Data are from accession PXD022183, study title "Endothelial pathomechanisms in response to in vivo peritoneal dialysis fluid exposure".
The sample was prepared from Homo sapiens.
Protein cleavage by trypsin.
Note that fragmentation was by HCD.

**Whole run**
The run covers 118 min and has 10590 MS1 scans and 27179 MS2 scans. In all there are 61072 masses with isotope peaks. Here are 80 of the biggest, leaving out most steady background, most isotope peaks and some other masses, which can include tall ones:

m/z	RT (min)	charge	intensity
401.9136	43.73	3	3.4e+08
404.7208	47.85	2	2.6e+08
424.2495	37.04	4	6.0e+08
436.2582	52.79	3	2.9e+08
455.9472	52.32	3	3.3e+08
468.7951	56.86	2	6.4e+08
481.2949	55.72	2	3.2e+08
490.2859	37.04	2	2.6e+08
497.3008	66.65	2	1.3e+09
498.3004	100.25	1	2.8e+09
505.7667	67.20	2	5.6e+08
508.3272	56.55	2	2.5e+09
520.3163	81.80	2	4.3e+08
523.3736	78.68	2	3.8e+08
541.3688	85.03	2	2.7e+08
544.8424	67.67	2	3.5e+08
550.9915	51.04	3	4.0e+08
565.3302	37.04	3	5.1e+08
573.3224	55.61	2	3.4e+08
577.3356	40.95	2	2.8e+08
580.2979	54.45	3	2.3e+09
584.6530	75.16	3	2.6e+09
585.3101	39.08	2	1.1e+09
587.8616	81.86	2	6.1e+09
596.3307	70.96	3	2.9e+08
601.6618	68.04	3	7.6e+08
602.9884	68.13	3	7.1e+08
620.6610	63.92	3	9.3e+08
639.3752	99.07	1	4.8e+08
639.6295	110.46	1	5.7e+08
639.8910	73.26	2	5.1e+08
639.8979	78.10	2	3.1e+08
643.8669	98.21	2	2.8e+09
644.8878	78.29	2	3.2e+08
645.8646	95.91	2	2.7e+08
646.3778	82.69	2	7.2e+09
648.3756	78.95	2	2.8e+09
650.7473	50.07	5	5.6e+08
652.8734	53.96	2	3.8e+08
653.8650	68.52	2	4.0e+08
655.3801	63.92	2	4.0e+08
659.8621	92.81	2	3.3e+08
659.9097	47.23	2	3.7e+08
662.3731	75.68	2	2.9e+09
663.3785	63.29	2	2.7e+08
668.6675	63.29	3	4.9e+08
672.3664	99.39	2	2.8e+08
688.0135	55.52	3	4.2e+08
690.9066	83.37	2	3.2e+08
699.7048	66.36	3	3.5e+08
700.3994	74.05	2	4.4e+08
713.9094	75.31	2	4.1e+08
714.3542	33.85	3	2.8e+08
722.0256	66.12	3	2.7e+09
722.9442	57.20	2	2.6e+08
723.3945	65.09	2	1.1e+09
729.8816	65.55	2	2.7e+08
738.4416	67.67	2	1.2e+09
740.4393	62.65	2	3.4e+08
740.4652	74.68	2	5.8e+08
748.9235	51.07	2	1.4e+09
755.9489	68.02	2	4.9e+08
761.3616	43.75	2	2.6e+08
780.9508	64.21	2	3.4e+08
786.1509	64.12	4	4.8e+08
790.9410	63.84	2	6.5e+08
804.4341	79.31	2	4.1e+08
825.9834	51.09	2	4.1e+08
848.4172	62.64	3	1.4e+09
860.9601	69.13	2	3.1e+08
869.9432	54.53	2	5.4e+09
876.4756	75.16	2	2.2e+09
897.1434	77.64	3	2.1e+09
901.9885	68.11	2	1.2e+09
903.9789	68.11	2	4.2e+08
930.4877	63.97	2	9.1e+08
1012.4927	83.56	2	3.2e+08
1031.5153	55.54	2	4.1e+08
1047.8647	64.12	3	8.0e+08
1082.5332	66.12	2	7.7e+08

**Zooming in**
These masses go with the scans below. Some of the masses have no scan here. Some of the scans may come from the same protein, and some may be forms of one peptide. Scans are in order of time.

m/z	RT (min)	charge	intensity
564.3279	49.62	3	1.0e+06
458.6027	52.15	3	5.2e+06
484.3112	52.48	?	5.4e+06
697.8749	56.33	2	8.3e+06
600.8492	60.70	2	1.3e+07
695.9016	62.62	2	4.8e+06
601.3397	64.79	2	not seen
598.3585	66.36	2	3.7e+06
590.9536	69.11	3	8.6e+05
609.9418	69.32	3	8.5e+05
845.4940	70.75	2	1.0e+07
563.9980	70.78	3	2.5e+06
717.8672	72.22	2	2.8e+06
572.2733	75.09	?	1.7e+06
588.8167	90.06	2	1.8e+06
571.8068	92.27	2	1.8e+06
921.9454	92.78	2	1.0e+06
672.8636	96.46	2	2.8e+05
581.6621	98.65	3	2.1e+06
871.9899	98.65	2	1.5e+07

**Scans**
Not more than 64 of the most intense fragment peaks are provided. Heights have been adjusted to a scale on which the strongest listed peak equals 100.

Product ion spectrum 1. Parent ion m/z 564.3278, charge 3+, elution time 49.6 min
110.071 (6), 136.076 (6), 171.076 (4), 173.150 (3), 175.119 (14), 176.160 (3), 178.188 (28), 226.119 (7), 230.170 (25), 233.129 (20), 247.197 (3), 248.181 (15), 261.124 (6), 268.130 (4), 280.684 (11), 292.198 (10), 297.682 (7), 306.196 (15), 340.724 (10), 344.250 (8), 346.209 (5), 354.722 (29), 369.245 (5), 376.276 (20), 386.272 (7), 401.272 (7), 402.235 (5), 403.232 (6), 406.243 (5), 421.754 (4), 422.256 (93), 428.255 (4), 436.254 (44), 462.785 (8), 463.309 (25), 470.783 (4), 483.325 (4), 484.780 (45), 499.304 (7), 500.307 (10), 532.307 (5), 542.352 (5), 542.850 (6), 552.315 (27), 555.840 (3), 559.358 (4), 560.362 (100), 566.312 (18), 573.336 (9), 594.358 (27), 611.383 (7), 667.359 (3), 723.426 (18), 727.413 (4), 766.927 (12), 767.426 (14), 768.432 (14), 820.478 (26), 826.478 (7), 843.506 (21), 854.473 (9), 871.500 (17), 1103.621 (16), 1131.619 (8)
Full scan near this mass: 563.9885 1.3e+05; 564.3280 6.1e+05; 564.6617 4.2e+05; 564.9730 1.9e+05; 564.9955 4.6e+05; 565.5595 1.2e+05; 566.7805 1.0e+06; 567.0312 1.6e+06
Fragment matches:
- 376.28: y1 +K(tmt)
- 463.31: y2 +S
- 560.36: y3 +P
- 280.68: y3^2+
- 723.43: y4 +Y
- 820.48: y5 +P
- 386.27: b1 +(tmt)-R
- 483.33: b2 +P
- 611.38: b3 +Q
- 306.20: b3^2+
- 354.72: b4^2+ +P
- 871.50: b5 +Y
- 436.25: b5^2+
- 484.78: b6^2+ +P
- 1131.62: b7 +Y
- 566.31: b7^2+
- 542.35: y3-H2O
- 594.36: b3-NH3
- 297.68: b3-NH3^2+
- 346.21: b4-NH3^2+
- 854.47: b5-NH3
- 843.51: a5
- 1103.62: a7
- 226.12: PQ internal
- 233.13: PY-CO internal
- 261.12: PY internal
- 136.08: imm. Y
- 230.17: whole tag
Putative IDs: {"(tmt)-RPQPYPYPSK(tmt)": 0.99}

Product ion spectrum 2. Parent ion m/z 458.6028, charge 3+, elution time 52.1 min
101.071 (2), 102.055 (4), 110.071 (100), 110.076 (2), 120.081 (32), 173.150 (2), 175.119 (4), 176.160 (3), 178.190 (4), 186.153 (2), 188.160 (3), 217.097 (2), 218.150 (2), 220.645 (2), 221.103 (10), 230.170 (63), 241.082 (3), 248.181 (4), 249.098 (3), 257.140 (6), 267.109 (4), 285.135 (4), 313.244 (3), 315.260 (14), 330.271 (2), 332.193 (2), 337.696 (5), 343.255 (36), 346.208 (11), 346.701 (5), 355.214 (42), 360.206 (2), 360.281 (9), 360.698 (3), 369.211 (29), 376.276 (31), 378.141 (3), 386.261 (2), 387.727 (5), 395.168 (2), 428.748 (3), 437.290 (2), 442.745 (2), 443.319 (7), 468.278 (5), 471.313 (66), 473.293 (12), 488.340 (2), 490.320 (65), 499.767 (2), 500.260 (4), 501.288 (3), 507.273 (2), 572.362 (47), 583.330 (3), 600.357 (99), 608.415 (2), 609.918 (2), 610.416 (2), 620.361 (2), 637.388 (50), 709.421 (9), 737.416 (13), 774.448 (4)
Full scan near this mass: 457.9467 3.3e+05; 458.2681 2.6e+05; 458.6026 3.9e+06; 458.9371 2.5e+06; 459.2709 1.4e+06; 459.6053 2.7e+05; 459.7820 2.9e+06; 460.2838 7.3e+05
Fragment matches:
- 376.28: y1 +K(tmt)
- 490.32: y2 +N
- 637.39: y3 +F
- 774.45: y4 +H
- 387.73: y4^2+
- 343.26: b1 +(tmt)-I
- 471.31: b2 +Q
- 600.36: b3 +E
- 737.42: b4 +H
- 369.21: b4^2+
- 442.75: b5^2+ +F
- 499.77: b6^2+ +N
- 473.29: y2-NH3
- 620.36: y3-NH3
- 507.27: y6-H2O^2+
- 583.33: b3-NH3
- 360.21: b4-H2O^2+
- 360.70: b4-NH3^2+
- 315.26: a1
- 443.32: a2
- 572.36: a3
- 709.42: a4
- 249.10: EH-H2O internal
- 257.14: HF-CO internal
- 267.11: EH internal
- 285.14: HF internal
- 395.17: QEH internal
- 101.07: imm. Q
- 102.06: imm. E
- 110.07: imm. H
- 120.08: imm. F
- 230.17: whole tag
Putative IDs: {"(tmt)-IQEHFNK(tmt)": 0.99}

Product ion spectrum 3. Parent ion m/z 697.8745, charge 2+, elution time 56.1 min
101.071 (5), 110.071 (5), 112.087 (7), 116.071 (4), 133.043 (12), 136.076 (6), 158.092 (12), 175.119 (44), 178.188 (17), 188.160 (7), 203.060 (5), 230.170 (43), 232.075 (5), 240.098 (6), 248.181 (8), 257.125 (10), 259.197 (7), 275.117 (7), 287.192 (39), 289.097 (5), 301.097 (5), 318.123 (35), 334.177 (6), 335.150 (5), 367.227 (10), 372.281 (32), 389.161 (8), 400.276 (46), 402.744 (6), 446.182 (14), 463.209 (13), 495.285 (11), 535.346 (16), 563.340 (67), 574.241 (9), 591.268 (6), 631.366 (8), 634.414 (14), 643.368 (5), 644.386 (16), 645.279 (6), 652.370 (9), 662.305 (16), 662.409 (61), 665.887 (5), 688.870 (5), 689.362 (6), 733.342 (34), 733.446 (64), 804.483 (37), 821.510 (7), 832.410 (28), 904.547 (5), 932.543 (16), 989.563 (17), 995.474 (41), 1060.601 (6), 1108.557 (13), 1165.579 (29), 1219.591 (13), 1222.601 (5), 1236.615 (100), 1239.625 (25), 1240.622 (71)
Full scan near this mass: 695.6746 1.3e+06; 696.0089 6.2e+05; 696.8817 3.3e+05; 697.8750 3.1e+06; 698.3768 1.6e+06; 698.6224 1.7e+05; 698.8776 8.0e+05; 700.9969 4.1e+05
Fragment matches:
- 175.12: y1 +R
- 335.15: y2 +C(cam)
- 463.21: y4 +GA
- 591.27: y5 +Q
- 662.31: y6 +A
- 733.34: y7 +A
- 832.41: y8 +V
- 995.47: y9 +Y
- 1108.56: y10 +L
- 287.19: b1 +(tmt)-G
- 400.28: b2 +L
- 563.34: b3 +Y
- 662.41: b4 +V
- 733.45: b5 +A
- 804.48: b6 +A
- 932.54: b7 +Q
- 989.56: b8 +G
- 1060.60: b9 +A
- 158.09: y1-NH3
- 318.12: y2-NH3
- 389.16: y3-NH3
- 446.18: y4-NH3
- 574.24: y5-NH3
- 645.28: y6-NH3
- 259.20: a1
- 372.28: a2
- 535.35: a3
- 634.41: a4
- 904.55: a7
- 688.87: p-H2O^2+
- 689.36: p-NH3^2+
- 232.08: AC(cam) internal
- 257.13: AQG internal
- 289.10: GAC(cam) internal
- 334.18: YVA internal
- 101.07: imm. Q
- 112.09: imm. R-NH3
- 133.04: imm. C(cam)
- 136.08: imm. Y
- 230.17: whole tag
Putative IDs: {"(tmt)-GLYVAAQGAC(cam)R": 0.99}

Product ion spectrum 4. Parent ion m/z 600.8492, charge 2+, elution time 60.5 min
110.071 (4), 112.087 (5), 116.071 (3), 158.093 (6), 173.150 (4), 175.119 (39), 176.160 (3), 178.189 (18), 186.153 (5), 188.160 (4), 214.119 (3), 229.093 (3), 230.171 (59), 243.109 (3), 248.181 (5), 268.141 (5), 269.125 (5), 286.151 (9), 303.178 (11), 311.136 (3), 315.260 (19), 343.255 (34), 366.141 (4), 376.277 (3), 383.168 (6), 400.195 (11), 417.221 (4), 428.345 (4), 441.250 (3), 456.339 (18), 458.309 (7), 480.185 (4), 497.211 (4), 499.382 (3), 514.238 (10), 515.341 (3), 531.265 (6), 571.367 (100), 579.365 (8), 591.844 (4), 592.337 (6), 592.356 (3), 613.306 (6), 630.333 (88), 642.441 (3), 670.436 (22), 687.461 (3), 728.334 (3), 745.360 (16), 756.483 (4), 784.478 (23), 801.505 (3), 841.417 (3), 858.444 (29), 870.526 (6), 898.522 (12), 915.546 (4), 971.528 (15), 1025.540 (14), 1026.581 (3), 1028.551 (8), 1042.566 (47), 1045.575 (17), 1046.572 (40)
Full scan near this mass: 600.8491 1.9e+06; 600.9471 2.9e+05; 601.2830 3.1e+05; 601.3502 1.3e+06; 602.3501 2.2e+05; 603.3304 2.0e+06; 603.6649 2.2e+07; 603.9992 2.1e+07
Fragment matches:
- 175.12: y1 +R
- 303.18: y2 +Q
- 417.22: y3 +N
- 531.27: y4 +N
- 630.33: y5 +V
- 745.36: y6 +D
- 858.44: y7 +L
- 343.26: b1 +(tmt)-L
- 456.34: b2 +L
- 571.37: b3 +D
- 670.44: b4 +V
- 784.48: b5 +N
- 898.52: b6 +N
- 1026.58: b7 +Q
- 158.09: y1-NH3
- 286.15: y2-NH3
- 400.20: y3-NH3
- 514.24: y4-NH3
- 613.31: y5-NH3
- 728.33: y6-NH3
- 841.42: y7-NH3
- 315.26: a1
- 428.35: a2
- 642.44: a4
- 756.48: a5
- 870.53: a6
- 591.84: p-H2O^2+
- 592.34: p-NH3^2+
- 214.12: VN internal
- 229.09: NN internal
- 243.11: NQ internal
- 112.09: imm. R-NH3
- 230.17: whole tag
Putative IDs: {"(tmt)-LLDVNNQR": 0.99}

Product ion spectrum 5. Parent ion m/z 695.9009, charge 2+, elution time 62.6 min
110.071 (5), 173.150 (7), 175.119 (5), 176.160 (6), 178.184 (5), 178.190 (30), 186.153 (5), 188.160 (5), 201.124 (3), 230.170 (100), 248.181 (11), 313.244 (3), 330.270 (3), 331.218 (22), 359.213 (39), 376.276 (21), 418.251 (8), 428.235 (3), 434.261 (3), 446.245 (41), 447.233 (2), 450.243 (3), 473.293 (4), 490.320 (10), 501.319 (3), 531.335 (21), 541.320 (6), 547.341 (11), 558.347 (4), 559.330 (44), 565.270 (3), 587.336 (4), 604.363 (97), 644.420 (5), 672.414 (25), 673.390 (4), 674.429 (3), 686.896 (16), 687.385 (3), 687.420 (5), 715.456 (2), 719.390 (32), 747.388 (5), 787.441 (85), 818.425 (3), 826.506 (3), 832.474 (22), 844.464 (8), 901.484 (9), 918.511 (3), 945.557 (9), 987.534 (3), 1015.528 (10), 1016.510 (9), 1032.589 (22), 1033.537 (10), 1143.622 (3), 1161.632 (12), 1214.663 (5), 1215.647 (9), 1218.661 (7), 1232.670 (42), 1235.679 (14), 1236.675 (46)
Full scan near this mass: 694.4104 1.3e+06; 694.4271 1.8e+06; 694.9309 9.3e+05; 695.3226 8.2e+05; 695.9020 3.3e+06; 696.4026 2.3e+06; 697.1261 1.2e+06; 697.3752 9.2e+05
Fragment matches:
- 376.28: y1 +K(tmt)
- 490.32: y2 +N
- 547.34: y3 +G
- 604.36: y4 +G
- 719.39: y5 +D
- 832.47: y6 +L
- 945.56: y7 +L
- 1032.59: y8 +S
- 359.21: b1 +(tmt)-E
- 446.25: b2 +S
- 559.33: b3 +L
- 672.41: b4 +L
- 787.44: b5 +D
- 844.46: b6 +G
- 901.48: b7 +G
- 1015.53: b8 +N
- 473.29: y2-NH3
- 587.34: y4-NH3
- 428.24: b2-H2O
- 541.32: b3-H2O
- 331.22: a1
- 418.25: a2
- 531.34: a3
- 644.42: a4
- 987.53: a8
- 686.90: p-H2O^2+
- 687.39: p-NH3^2+
- 201.12: SL internal
- 230.17: whole tag
Putative IDs: {"(tmt)-ESLLDGGNK(tmt)": 0.99}

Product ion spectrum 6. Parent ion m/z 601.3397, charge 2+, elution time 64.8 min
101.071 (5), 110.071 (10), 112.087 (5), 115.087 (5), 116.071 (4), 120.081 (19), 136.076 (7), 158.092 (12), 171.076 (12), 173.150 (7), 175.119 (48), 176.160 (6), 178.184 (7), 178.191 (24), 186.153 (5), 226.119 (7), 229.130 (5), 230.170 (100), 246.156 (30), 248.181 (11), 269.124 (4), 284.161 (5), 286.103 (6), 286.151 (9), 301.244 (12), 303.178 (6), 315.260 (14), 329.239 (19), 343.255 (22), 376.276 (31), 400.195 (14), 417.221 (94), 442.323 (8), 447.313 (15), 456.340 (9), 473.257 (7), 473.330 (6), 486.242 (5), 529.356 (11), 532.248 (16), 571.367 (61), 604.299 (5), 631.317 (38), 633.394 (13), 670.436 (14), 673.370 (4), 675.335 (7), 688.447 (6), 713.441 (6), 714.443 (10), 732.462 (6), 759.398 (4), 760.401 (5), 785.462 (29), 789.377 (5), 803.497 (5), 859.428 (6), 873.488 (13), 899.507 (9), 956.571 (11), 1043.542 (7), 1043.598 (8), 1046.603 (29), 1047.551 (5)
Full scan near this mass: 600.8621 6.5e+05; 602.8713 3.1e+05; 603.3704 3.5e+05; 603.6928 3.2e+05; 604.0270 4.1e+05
Relative to scan 4, this peptide measures about 0.98 Da heavier. The peaks in common include that scan's b1, b2, b3, b4, y1, y2 and y3. Moved by the same mass: scan 4's b5 to 785.46, b6 to 899.51, y4 to 532.25, y5 to 631.32, y7 to 859.43.
Fragment matches:
- 175.12: y1 +R
- 303.18: y2 +Q
- 417.22: y3 +N
- 532.25: y4 +N(deam)
- 631.32: y5 +V
- 859.43: y7 +LD
- 343.26: b1 +(tmt)-L
- 456.34: b2 +L
- 571.37: b3 +D
- 670.44: b4 +V
- 785.46: b5 +N(deam)
- 899.51: b6 +N
- 158.09: y1-NH3
- 286.15: y2-NH3
- 400.20: y3-NH3
- 315.26: a1
- 101.07: imm. Q
- 112.09: imm. R-NH3
- 230.17: whole tag
Putative IDs: {"(tmt)-LLDVN(deam)NQR": 0.99}

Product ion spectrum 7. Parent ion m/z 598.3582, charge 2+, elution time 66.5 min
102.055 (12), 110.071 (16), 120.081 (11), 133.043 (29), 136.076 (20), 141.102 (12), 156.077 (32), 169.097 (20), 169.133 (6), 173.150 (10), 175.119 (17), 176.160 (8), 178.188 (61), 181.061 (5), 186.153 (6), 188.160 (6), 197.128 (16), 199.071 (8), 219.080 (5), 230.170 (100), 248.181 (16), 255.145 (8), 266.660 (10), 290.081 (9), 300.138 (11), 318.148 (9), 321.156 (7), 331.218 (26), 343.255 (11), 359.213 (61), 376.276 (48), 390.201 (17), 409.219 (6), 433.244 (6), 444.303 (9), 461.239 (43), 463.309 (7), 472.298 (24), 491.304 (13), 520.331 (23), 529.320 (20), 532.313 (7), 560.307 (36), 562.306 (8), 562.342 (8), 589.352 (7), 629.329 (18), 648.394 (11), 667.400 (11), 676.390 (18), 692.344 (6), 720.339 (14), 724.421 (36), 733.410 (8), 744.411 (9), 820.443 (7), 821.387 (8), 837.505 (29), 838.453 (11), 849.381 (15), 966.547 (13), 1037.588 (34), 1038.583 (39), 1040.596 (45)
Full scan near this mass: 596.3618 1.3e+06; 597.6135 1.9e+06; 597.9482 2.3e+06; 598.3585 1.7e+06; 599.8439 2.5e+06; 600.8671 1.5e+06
Fragment matches:
- 376.28: y1 +K(tmt)
- 463.31: y2 +S
- 520.33: y3 +G
- 667.40: y4 +F
- 724.42: y5 +G
- 837.51: y6 +I
- 359.21: b1 +(tmt)-E
- 472.30: b2 +I
- 529.32: b3 +G
- 676.39: b4 +F
- 733.41: b5 +G
- 820.44: b6 +S
- 331.22: a1
- 444.30: a2
- 648.39: a4
- 589.35: p-H2O^2+
- 102.06: imm. E
- 120.08: imm. F
- 230.17: whole tag
Putative IDs: {"(tmt)-EIGFGSK(tmt)": 0.99}

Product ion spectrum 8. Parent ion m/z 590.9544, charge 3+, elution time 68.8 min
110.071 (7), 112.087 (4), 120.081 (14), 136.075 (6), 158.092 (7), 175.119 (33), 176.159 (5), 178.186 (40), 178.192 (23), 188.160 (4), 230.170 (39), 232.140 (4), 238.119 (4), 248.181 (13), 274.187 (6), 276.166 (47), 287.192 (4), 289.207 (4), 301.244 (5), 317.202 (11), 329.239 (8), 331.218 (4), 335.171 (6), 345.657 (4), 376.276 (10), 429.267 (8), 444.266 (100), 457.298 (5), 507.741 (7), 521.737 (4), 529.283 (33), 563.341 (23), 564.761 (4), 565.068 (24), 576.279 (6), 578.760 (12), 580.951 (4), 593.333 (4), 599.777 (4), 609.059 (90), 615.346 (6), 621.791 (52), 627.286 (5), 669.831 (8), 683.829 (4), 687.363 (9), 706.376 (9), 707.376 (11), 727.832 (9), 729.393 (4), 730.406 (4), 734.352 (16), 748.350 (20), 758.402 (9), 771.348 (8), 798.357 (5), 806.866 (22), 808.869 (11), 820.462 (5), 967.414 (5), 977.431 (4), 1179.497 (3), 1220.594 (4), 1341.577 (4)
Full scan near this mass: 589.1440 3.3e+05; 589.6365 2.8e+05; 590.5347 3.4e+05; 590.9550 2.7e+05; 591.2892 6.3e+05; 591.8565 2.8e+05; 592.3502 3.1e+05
Fragment matches:
- 175.12: y1 +R
- 276.17: y2 +T
- 615.35: y5 +PLE
- 729.39: y6 +N
- 621.79: y10^2+
- 727.83: y12^2+ +PD
- 317.20: b1 +(tmt)-S
- 529.28: b3 +PD
- 158.09: y1-NH3
- 977.43: y8-NH3
- 289.21: a1
- 112.09: imm. R-NH3
- 120.08: imm. F
- 230.17: whole tag
Putative IDs: {"(tmt)-SPDFTNENPLETR and a sodium ion in place of a proton (+21.982 Da), position not fixed by the fragments": 0.90}

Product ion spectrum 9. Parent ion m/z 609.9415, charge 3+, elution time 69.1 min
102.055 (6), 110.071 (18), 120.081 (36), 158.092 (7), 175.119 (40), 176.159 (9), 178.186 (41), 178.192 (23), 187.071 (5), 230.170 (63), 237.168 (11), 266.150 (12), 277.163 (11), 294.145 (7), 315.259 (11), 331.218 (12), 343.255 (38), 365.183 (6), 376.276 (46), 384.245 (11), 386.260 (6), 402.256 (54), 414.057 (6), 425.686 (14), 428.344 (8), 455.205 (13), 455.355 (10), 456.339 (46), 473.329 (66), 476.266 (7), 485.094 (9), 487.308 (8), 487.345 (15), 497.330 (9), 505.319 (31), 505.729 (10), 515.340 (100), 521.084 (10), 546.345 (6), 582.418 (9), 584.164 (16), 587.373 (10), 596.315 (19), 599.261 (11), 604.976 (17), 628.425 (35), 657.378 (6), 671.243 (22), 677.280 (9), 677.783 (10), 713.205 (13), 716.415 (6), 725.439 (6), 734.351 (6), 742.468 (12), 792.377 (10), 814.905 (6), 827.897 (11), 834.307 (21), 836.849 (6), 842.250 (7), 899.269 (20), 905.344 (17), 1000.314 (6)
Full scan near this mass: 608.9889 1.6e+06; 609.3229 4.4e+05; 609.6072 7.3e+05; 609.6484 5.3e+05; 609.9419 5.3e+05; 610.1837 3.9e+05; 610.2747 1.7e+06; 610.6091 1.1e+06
Fragment matches: nothing assigned
Putative IDs: unknown

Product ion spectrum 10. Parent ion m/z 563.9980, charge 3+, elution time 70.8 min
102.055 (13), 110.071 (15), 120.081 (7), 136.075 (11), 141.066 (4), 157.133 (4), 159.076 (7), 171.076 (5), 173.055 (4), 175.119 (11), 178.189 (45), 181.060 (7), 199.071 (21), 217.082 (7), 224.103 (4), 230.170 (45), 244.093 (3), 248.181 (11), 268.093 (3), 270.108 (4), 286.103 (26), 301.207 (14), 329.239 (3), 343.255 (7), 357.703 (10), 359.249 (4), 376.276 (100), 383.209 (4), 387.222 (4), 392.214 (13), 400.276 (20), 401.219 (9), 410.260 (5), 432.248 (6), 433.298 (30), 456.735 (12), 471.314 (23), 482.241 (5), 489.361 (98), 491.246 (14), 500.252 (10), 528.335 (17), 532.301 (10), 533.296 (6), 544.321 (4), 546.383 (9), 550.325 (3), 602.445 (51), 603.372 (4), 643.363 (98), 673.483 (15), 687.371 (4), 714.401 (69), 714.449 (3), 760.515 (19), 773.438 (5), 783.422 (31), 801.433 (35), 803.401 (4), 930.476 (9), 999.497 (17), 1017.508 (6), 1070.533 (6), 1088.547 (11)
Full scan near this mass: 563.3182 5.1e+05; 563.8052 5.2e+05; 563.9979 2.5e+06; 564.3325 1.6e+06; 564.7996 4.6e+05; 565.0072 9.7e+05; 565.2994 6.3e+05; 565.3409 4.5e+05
Fragment matches:
- 376.28: y1 +K(tmt)
- 489.36: y2 +L
- 602.45: y3 +L
- 673.48: y4 +A
- 760.52: y5 +S
- 301.21: b1 +(tmt)-A
- 400.28: b2 +V
- 471.31: b3 +A
- 528.34: b4 +G
- 643.36: b5 +D
- 714.40: b6 +A
- 801.43: b7 +S
- 930.48: b8 +E
- 1017.51: b9 +S
- 1088.55: b10 +A
- 359.25: y1-NH3
- 783.42: b7-H2O
- 999.50: b9-H2O
- 1070.53: b10-H2O
- 773.44: a7
- 141.07: AS-H2O internal
- 159.08: AS internal
- 173.06: GD internal
- 199.07: SE-H2O internal
- 217.08: SE internal
- 244.09: AGD internal
- 102.06: imm. E
- 230.17: whole tag
Putative IDs: {"(tmt)-AVAGDASESALLK(tmt)": 0.99}

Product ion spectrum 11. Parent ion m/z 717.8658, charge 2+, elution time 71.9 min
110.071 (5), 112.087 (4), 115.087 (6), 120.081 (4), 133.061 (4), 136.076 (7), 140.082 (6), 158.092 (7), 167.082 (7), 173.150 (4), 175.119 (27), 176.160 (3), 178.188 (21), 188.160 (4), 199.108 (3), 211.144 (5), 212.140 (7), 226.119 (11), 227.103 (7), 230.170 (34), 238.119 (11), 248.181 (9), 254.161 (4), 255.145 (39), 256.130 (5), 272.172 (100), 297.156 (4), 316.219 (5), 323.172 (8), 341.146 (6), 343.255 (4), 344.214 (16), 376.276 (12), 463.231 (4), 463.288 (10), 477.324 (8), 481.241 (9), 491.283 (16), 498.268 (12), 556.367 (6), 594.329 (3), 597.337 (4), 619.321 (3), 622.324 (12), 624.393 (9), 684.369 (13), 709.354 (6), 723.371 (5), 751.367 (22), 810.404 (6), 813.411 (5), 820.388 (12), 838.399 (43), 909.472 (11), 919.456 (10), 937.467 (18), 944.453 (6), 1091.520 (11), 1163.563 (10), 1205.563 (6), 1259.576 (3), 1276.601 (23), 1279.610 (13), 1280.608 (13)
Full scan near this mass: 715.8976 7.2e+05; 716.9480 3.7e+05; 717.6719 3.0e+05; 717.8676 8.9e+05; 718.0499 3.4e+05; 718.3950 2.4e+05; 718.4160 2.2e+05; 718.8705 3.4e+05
Fragment matches:
- 175.12: y1 +R
- 272.17: y2 +P
- 498.27: y4 +PE
- 597.34: y5 +V
- 684.37: y6 +S
- 813.41: y7 +E
- 944.45: y8 +M
- 1091.52: y9 +F
- 344.21: b1 +(tmt)-N
- 491.28: b2 +F
- 622.32: b3 +M
- 751.37: b4 +E
- 838.40: b5 +S
- 937.47: b6 +V
- 1163.56: b8 +PE
- 158.09: y1-NH3
- 254.16: y2-H2O
- 255.15: y2-NH3
- 481.24: y4-NH3
- 820.39: b5-H2O
- 919.46: b6-H2O
- 316.22: a1
- 463.29: a2
- 594.33: a3
- 723.37: a4
- 810.40: a5
- 909.47: a6
- 709.35: p-NH3^2+
- 199.11: PE-CO internal
- 227.10: PE internal
- 112.09: imm. R-NH3
- 120.08: imm. F
- 230.17: whole tag
Putative IDs: {"(tmt)-NFMESVPEPR": 0.99}

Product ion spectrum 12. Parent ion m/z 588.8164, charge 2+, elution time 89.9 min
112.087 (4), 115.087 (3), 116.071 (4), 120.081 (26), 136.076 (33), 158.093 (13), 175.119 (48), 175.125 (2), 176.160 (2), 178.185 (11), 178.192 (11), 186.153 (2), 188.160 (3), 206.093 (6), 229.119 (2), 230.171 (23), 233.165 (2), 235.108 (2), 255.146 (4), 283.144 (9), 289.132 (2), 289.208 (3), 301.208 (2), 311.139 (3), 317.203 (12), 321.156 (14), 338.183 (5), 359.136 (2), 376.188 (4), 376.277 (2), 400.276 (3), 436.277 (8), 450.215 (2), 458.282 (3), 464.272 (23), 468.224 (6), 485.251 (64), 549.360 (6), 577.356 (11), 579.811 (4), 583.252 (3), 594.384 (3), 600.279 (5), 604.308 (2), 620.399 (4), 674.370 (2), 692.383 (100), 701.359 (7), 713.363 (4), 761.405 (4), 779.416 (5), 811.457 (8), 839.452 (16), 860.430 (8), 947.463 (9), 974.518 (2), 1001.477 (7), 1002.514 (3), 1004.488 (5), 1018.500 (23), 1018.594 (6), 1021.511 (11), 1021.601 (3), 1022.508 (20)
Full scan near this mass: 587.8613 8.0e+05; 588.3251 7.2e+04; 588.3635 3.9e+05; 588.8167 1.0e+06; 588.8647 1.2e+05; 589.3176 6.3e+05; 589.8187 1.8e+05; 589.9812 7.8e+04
Fragment matches:
- 175.12: y1 +R
- 338.18: y2 +Y
- 485.25: y3 +F
- 600.28: y4 +D
- 713.36: y5 +I
- 860.43: y6 +F
- 317.20: b1 +(tmt)-S
- 464.27: b2 +F
- 577.36: b3 +I
- 692.38: b4 +D
- 839.45: b5 +F
- 1002.51: b6 +Y
- 158.09: y1-NH3
- 321.16: y2-NH3
- 468.22: y3-NH3
- 583.25: y4-NH3
- 674.37: b4-H2O
- 289.21: a1
- 436.28: a2
- 549.36: a3
- 811.46: a5
- 974.52: a6
- 579.81: p-H2O^2+
- 229.12: ID internal
- 283.14: FY-CO internal
- 311.14: FY internal
- 376.19: FID internal
- 112.09: imm. R-NH3
- 120.08: imm. F
- 136.08: imm. Y
- 230.17: whole tag
Putative IDs: {"(tmt)-SFIDFYR": 0.99}

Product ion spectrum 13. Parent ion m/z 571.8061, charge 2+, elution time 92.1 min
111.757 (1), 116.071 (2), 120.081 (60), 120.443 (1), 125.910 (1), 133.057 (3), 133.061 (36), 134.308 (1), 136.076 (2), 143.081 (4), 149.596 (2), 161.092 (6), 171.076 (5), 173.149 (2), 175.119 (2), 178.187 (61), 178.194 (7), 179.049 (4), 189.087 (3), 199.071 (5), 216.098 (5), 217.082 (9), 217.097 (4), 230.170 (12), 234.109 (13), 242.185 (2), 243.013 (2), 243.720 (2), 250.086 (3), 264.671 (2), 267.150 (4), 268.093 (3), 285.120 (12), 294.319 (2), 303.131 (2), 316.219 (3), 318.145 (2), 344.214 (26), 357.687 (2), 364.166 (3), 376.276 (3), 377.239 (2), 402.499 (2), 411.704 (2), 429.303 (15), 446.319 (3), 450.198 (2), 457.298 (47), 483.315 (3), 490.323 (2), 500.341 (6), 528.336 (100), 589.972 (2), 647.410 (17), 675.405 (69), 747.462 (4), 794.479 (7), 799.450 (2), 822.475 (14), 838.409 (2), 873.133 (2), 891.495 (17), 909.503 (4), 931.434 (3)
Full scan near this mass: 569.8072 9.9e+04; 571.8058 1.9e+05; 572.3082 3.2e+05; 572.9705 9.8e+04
Fragment matches:
- 133.06: y1 +N
- 234.11: y2 +T
- 344.21: b1 +(tmt)-N
- 457.30: b2 +I
- 528.34: b3 +A
- 675.41: b4 +F
- 822.48: b5 +F
- 909.50: b6 +S
- 216.10: y2-H2O
- 217.08: y2-NH3
- 303.13: y3-H2O
- 450.20: y4-H2O
- 891.50: b6-H2O
- 316.22: a1
- 429.30: a2
- 500.34: a3
- 647.41: a4
- 794.48: a5
- 161.09: ST-CO internal
- 171.08: ST-H2O internal
- 189.09: ST internal
- 120.08: imm. F
- 230.17: whole tag
Putative IDs: {"(tmt)-NIAFFSTN": 0.99}

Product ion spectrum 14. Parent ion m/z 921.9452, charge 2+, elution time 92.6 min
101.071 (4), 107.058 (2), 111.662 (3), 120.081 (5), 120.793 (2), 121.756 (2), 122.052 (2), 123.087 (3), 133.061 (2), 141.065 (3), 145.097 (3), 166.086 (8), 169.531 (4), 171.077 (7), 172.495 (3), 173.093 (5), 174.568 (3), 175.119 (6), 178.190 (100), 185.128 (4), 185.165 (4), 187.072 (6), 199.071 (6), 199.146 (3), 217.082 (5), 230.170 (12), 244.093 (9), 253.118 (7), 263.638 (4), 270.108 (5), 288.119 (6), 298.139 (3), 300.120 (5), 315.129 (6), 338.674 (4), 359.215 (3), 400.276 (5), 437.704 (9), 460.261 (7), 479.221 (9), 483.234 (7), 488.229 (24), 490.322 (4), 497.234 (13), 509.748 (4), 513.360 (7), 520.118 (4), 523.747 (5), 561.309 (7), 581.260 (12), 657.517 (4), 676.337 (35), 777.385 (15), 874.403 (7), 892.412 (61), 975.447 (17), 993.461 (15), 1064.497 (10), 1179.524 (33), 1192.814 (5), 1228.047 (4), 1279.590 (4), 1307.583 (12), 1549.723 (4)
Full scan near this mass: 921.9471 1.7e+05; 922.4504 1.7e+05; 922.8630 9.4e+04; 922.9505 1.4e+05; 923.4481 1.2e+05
Fragment matches:
- 166.09: y1 +F
- 253.12: y2 +S
- 359.22: b1 +(tmt)-E
- 460.26: b2 +T
- 561.31: b3 +T
- 676.34: b4 +D
- 777.39: b5 +T
- 892.41: b6 +D
- 993.46: b7 +T
- 1064.50: b8 +A
- 1179.52: b9 +D
- 1307.58: b10 +Q
- 874.40: b6-H2O
- 975.45: b7-H2O
- 1279.59: a10
- 145.10: TA-CO internal
- 173.09: TA internal
- 185.13: IA internal
- 187.07: AD internal
- 199.07: TD-H2O internal
- 217.08: TD internal
- 244.09: DQ internal
- 270.11: DTA-H2O internal
- 288.12: DTA internal
- 315.13: ADQ internal
- 101.07: imm. Q
- 120.08: imm. F
- 230.17: whole tag
Putative IDs: {"(tmt)-ETTDTDTADQVIASF": 0.99}

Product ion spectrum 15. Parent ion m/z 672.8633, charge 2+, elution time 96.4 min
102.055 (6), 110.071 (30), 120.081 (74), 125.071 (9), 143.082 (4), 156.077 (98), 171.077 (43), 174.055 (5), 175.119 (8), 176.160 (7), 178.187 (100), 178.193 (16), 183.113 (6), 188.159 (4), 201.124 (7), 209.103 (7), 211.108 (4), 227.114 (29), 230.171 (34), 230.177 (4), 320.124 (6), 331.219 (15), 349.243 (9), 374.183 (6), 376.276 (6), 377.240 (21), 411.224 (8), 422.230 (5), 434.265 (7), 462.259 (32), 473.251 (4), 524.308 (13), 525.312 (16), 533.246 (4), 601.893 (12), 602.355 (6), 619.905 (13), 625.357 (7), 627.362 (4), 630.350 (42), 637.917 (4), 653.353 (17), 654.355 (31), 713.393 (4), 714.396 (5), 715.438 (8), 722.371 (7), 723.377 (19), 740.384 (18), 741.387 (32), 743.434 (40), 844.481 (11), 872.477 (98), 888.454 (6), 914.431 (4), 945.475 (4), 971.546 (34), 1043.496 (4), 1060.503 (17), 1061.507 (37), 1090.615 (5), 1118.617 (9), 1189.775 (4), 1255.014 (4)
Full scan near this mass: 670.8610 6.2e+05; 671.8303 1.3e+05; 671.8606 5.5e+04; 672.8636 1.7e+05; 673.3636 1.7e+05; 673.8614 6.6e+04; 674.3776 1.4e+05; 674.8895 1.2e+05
Fragment matches:
- 156.08: y1 +H
- 227.11: y2 +A
- 374.18: y3 +F
- 473.25: y4 +V
- 331.22: b1 +(tmt)-T
- 462.26: b2 +M
- 630.35: b4 +PA
- 743.43: b5 +L
- 872.48: b6 +E
- 971.55: b7 +V
- 1118.62: b8 +F
- 209.10: y2-H2O
- 434.27: a2
- 602.36: a4
- 715.44: a5
- 844.48: a6
- 1090.62: a8
- 411.22: PALE internal
- 102.06: imm. E
- 110.07: imm. H
- 120.08: imm. F
- 230.17: whole tag
Putative IDs: {"(tmt)-TMPALEVFAH": 0.99}

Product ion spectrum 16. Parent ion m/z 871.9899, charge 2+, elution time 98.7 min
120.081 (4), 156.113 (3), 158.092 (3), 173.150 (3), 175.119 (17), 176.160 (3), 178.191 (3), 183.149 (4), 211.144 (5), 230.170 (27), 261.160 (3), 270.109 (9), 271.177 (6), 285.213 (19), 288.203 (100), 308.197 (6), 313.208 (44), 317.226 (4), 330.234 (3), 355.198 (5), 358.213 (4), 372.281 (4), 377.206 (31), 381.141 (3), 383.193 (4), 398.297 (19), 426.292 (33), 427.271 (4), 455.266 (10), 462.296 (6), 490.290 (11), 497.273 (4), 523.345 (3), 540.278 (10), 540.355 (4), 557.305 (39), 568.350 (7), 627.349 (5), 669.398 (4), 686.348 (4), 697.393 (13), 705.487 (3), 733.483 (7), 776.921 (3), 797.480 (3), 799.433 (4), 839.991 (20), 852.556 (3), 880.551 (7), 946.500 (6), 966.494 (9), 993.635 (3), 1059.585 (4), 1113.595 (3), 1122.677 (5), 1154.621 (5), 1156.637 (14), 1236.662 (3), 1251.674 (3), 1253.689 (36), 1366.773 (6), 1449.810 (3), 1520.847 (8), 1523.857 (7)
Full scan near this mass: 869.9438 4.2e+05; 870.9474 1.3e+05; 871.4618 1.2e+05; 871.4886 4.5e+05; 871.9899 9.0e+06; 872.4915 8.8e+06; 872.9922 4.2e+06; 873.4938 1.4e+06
Fragment matches:
- 175.12: y1 +R
- 288.20: y2 +L
- 557.31: y5 +PGD
- 686.35: y6 +E
- 799.43: y7 +L
- 946.50: y8 +F
- 1059.59: y9 +L
- 1156.64: y10 +P
- 1253.69: y11 +P
- 627.35: y11^2+
- 1366.77: y12 +L
- 377.21: b1 +(tmt)-M(ox)
- 490.29: b2 +L
- 797.48: b5 +PPL
- 158.09: y1-NH3
- 271.18: y2-NH3
- 540.28: y5-NH3
- 1236.66: y11-NH3
- 426.29: b2-CH4SO
- 523.35: b3-CH4SO
- 733.48: b5-CH4SO
- 880.55: b6-CH4SO
- 993.64: b7-CH4SO
- 1122.68: b8-CH4SO
- 462.30: a2
- 839.99: p-CH4SO^2+
- 183.15: LP-CO internal
- 211.14: LP internal
- 261.16: LF internal
- 270.11: PGD internal
- 308.20: LPP internal
- 358.21: PLF internal
- 383.19: PGDL internal
- 455.27: PPLF internal
- 568.35: PPLFL internal
- 697.39: PPLFLE internal
- 120.08: imm. F
- 230.17: whole tag
Putative IDs: {"(tmt)-M(ox)LPPLFLEPGDLR": 0.99}

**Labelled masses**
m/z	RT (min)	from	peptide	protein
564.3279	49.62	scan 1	(tmt)-RPQPYPYPSK(tmt)	TMX1
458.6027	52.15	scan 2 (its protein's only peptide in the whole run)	(tmt)-IQEHFNK(tmt)	DDX19A (or a close relative) (rests on one peptide)
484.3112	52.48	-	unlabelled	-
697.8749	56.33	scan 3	(tmt)-GLYVAAQGAC(cam)R	AGRN
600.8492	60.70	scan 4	(tmt)-LLDVNNQR	AGRN
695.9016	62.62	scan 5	(tmt)-ESLLDGGNK(tmt)	AGRN
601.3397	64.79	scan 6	(tmt)-LLDVN(deam)NQR	AGRN
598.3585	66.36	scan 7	(tmt)-EIGFGSK(tmt)	PARK7 (or a close relative)
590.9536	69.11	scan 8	(tmt)-SPDFTNENPLETR + a sodium ion in place of a proton (+21.982 Da) (site open)	ATP1A1
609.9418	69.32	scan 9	unlabelled	-
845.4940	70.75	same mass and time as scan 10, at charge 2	(tmt)-AVAGDASESALLK(tmt)	ATP1A1
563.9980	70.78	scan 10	(tmt)-AVAGDASESALLK(tmt)	ATP1A1
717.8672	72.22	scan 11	(tmt)-NFMESVPEPR	EPB41
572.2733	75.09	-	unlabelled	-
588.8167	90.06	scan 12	(tmt)-SFIDFYR	HSPA12B
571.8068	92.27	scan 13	(tmt)-NIAFFSTN	ATP1A1
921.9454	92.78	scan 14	(tmt)-ETTDTDTADQVIASF	ACTN4
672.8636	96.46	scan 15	(tmt)-TMPALEVFAH	HSPA12B
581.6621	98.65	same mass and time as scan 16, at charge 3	(tmt)-M(ox)LPPLFLEPGDLR	MT-CO2
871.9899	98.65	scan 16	(tmt)-M(ox)LPPLFLEPGDLR	MT-CO2

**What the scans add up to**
- Scans 3, 4, 5 and 6: 3 peptides of Agrin (AGRN, O00468). These scans cover residues 83-91, 741-751 and 1522-1529 of its 2068 residues.
- Scans 8, 10 and 13: 3 peptides of Sodium/potassium-transporting ATPase subunit alpha-1 (ATP1A1, P05023). These scans cover residues 228-248 and 446-458 of its 1023 residues.
- Scans 12 and 15: 2 peptides of Heat shock 70 kDa protein 12B (HSPA12B, Q96MM6). These scans cover residues 166-175 and 413-419 of its 686 residues.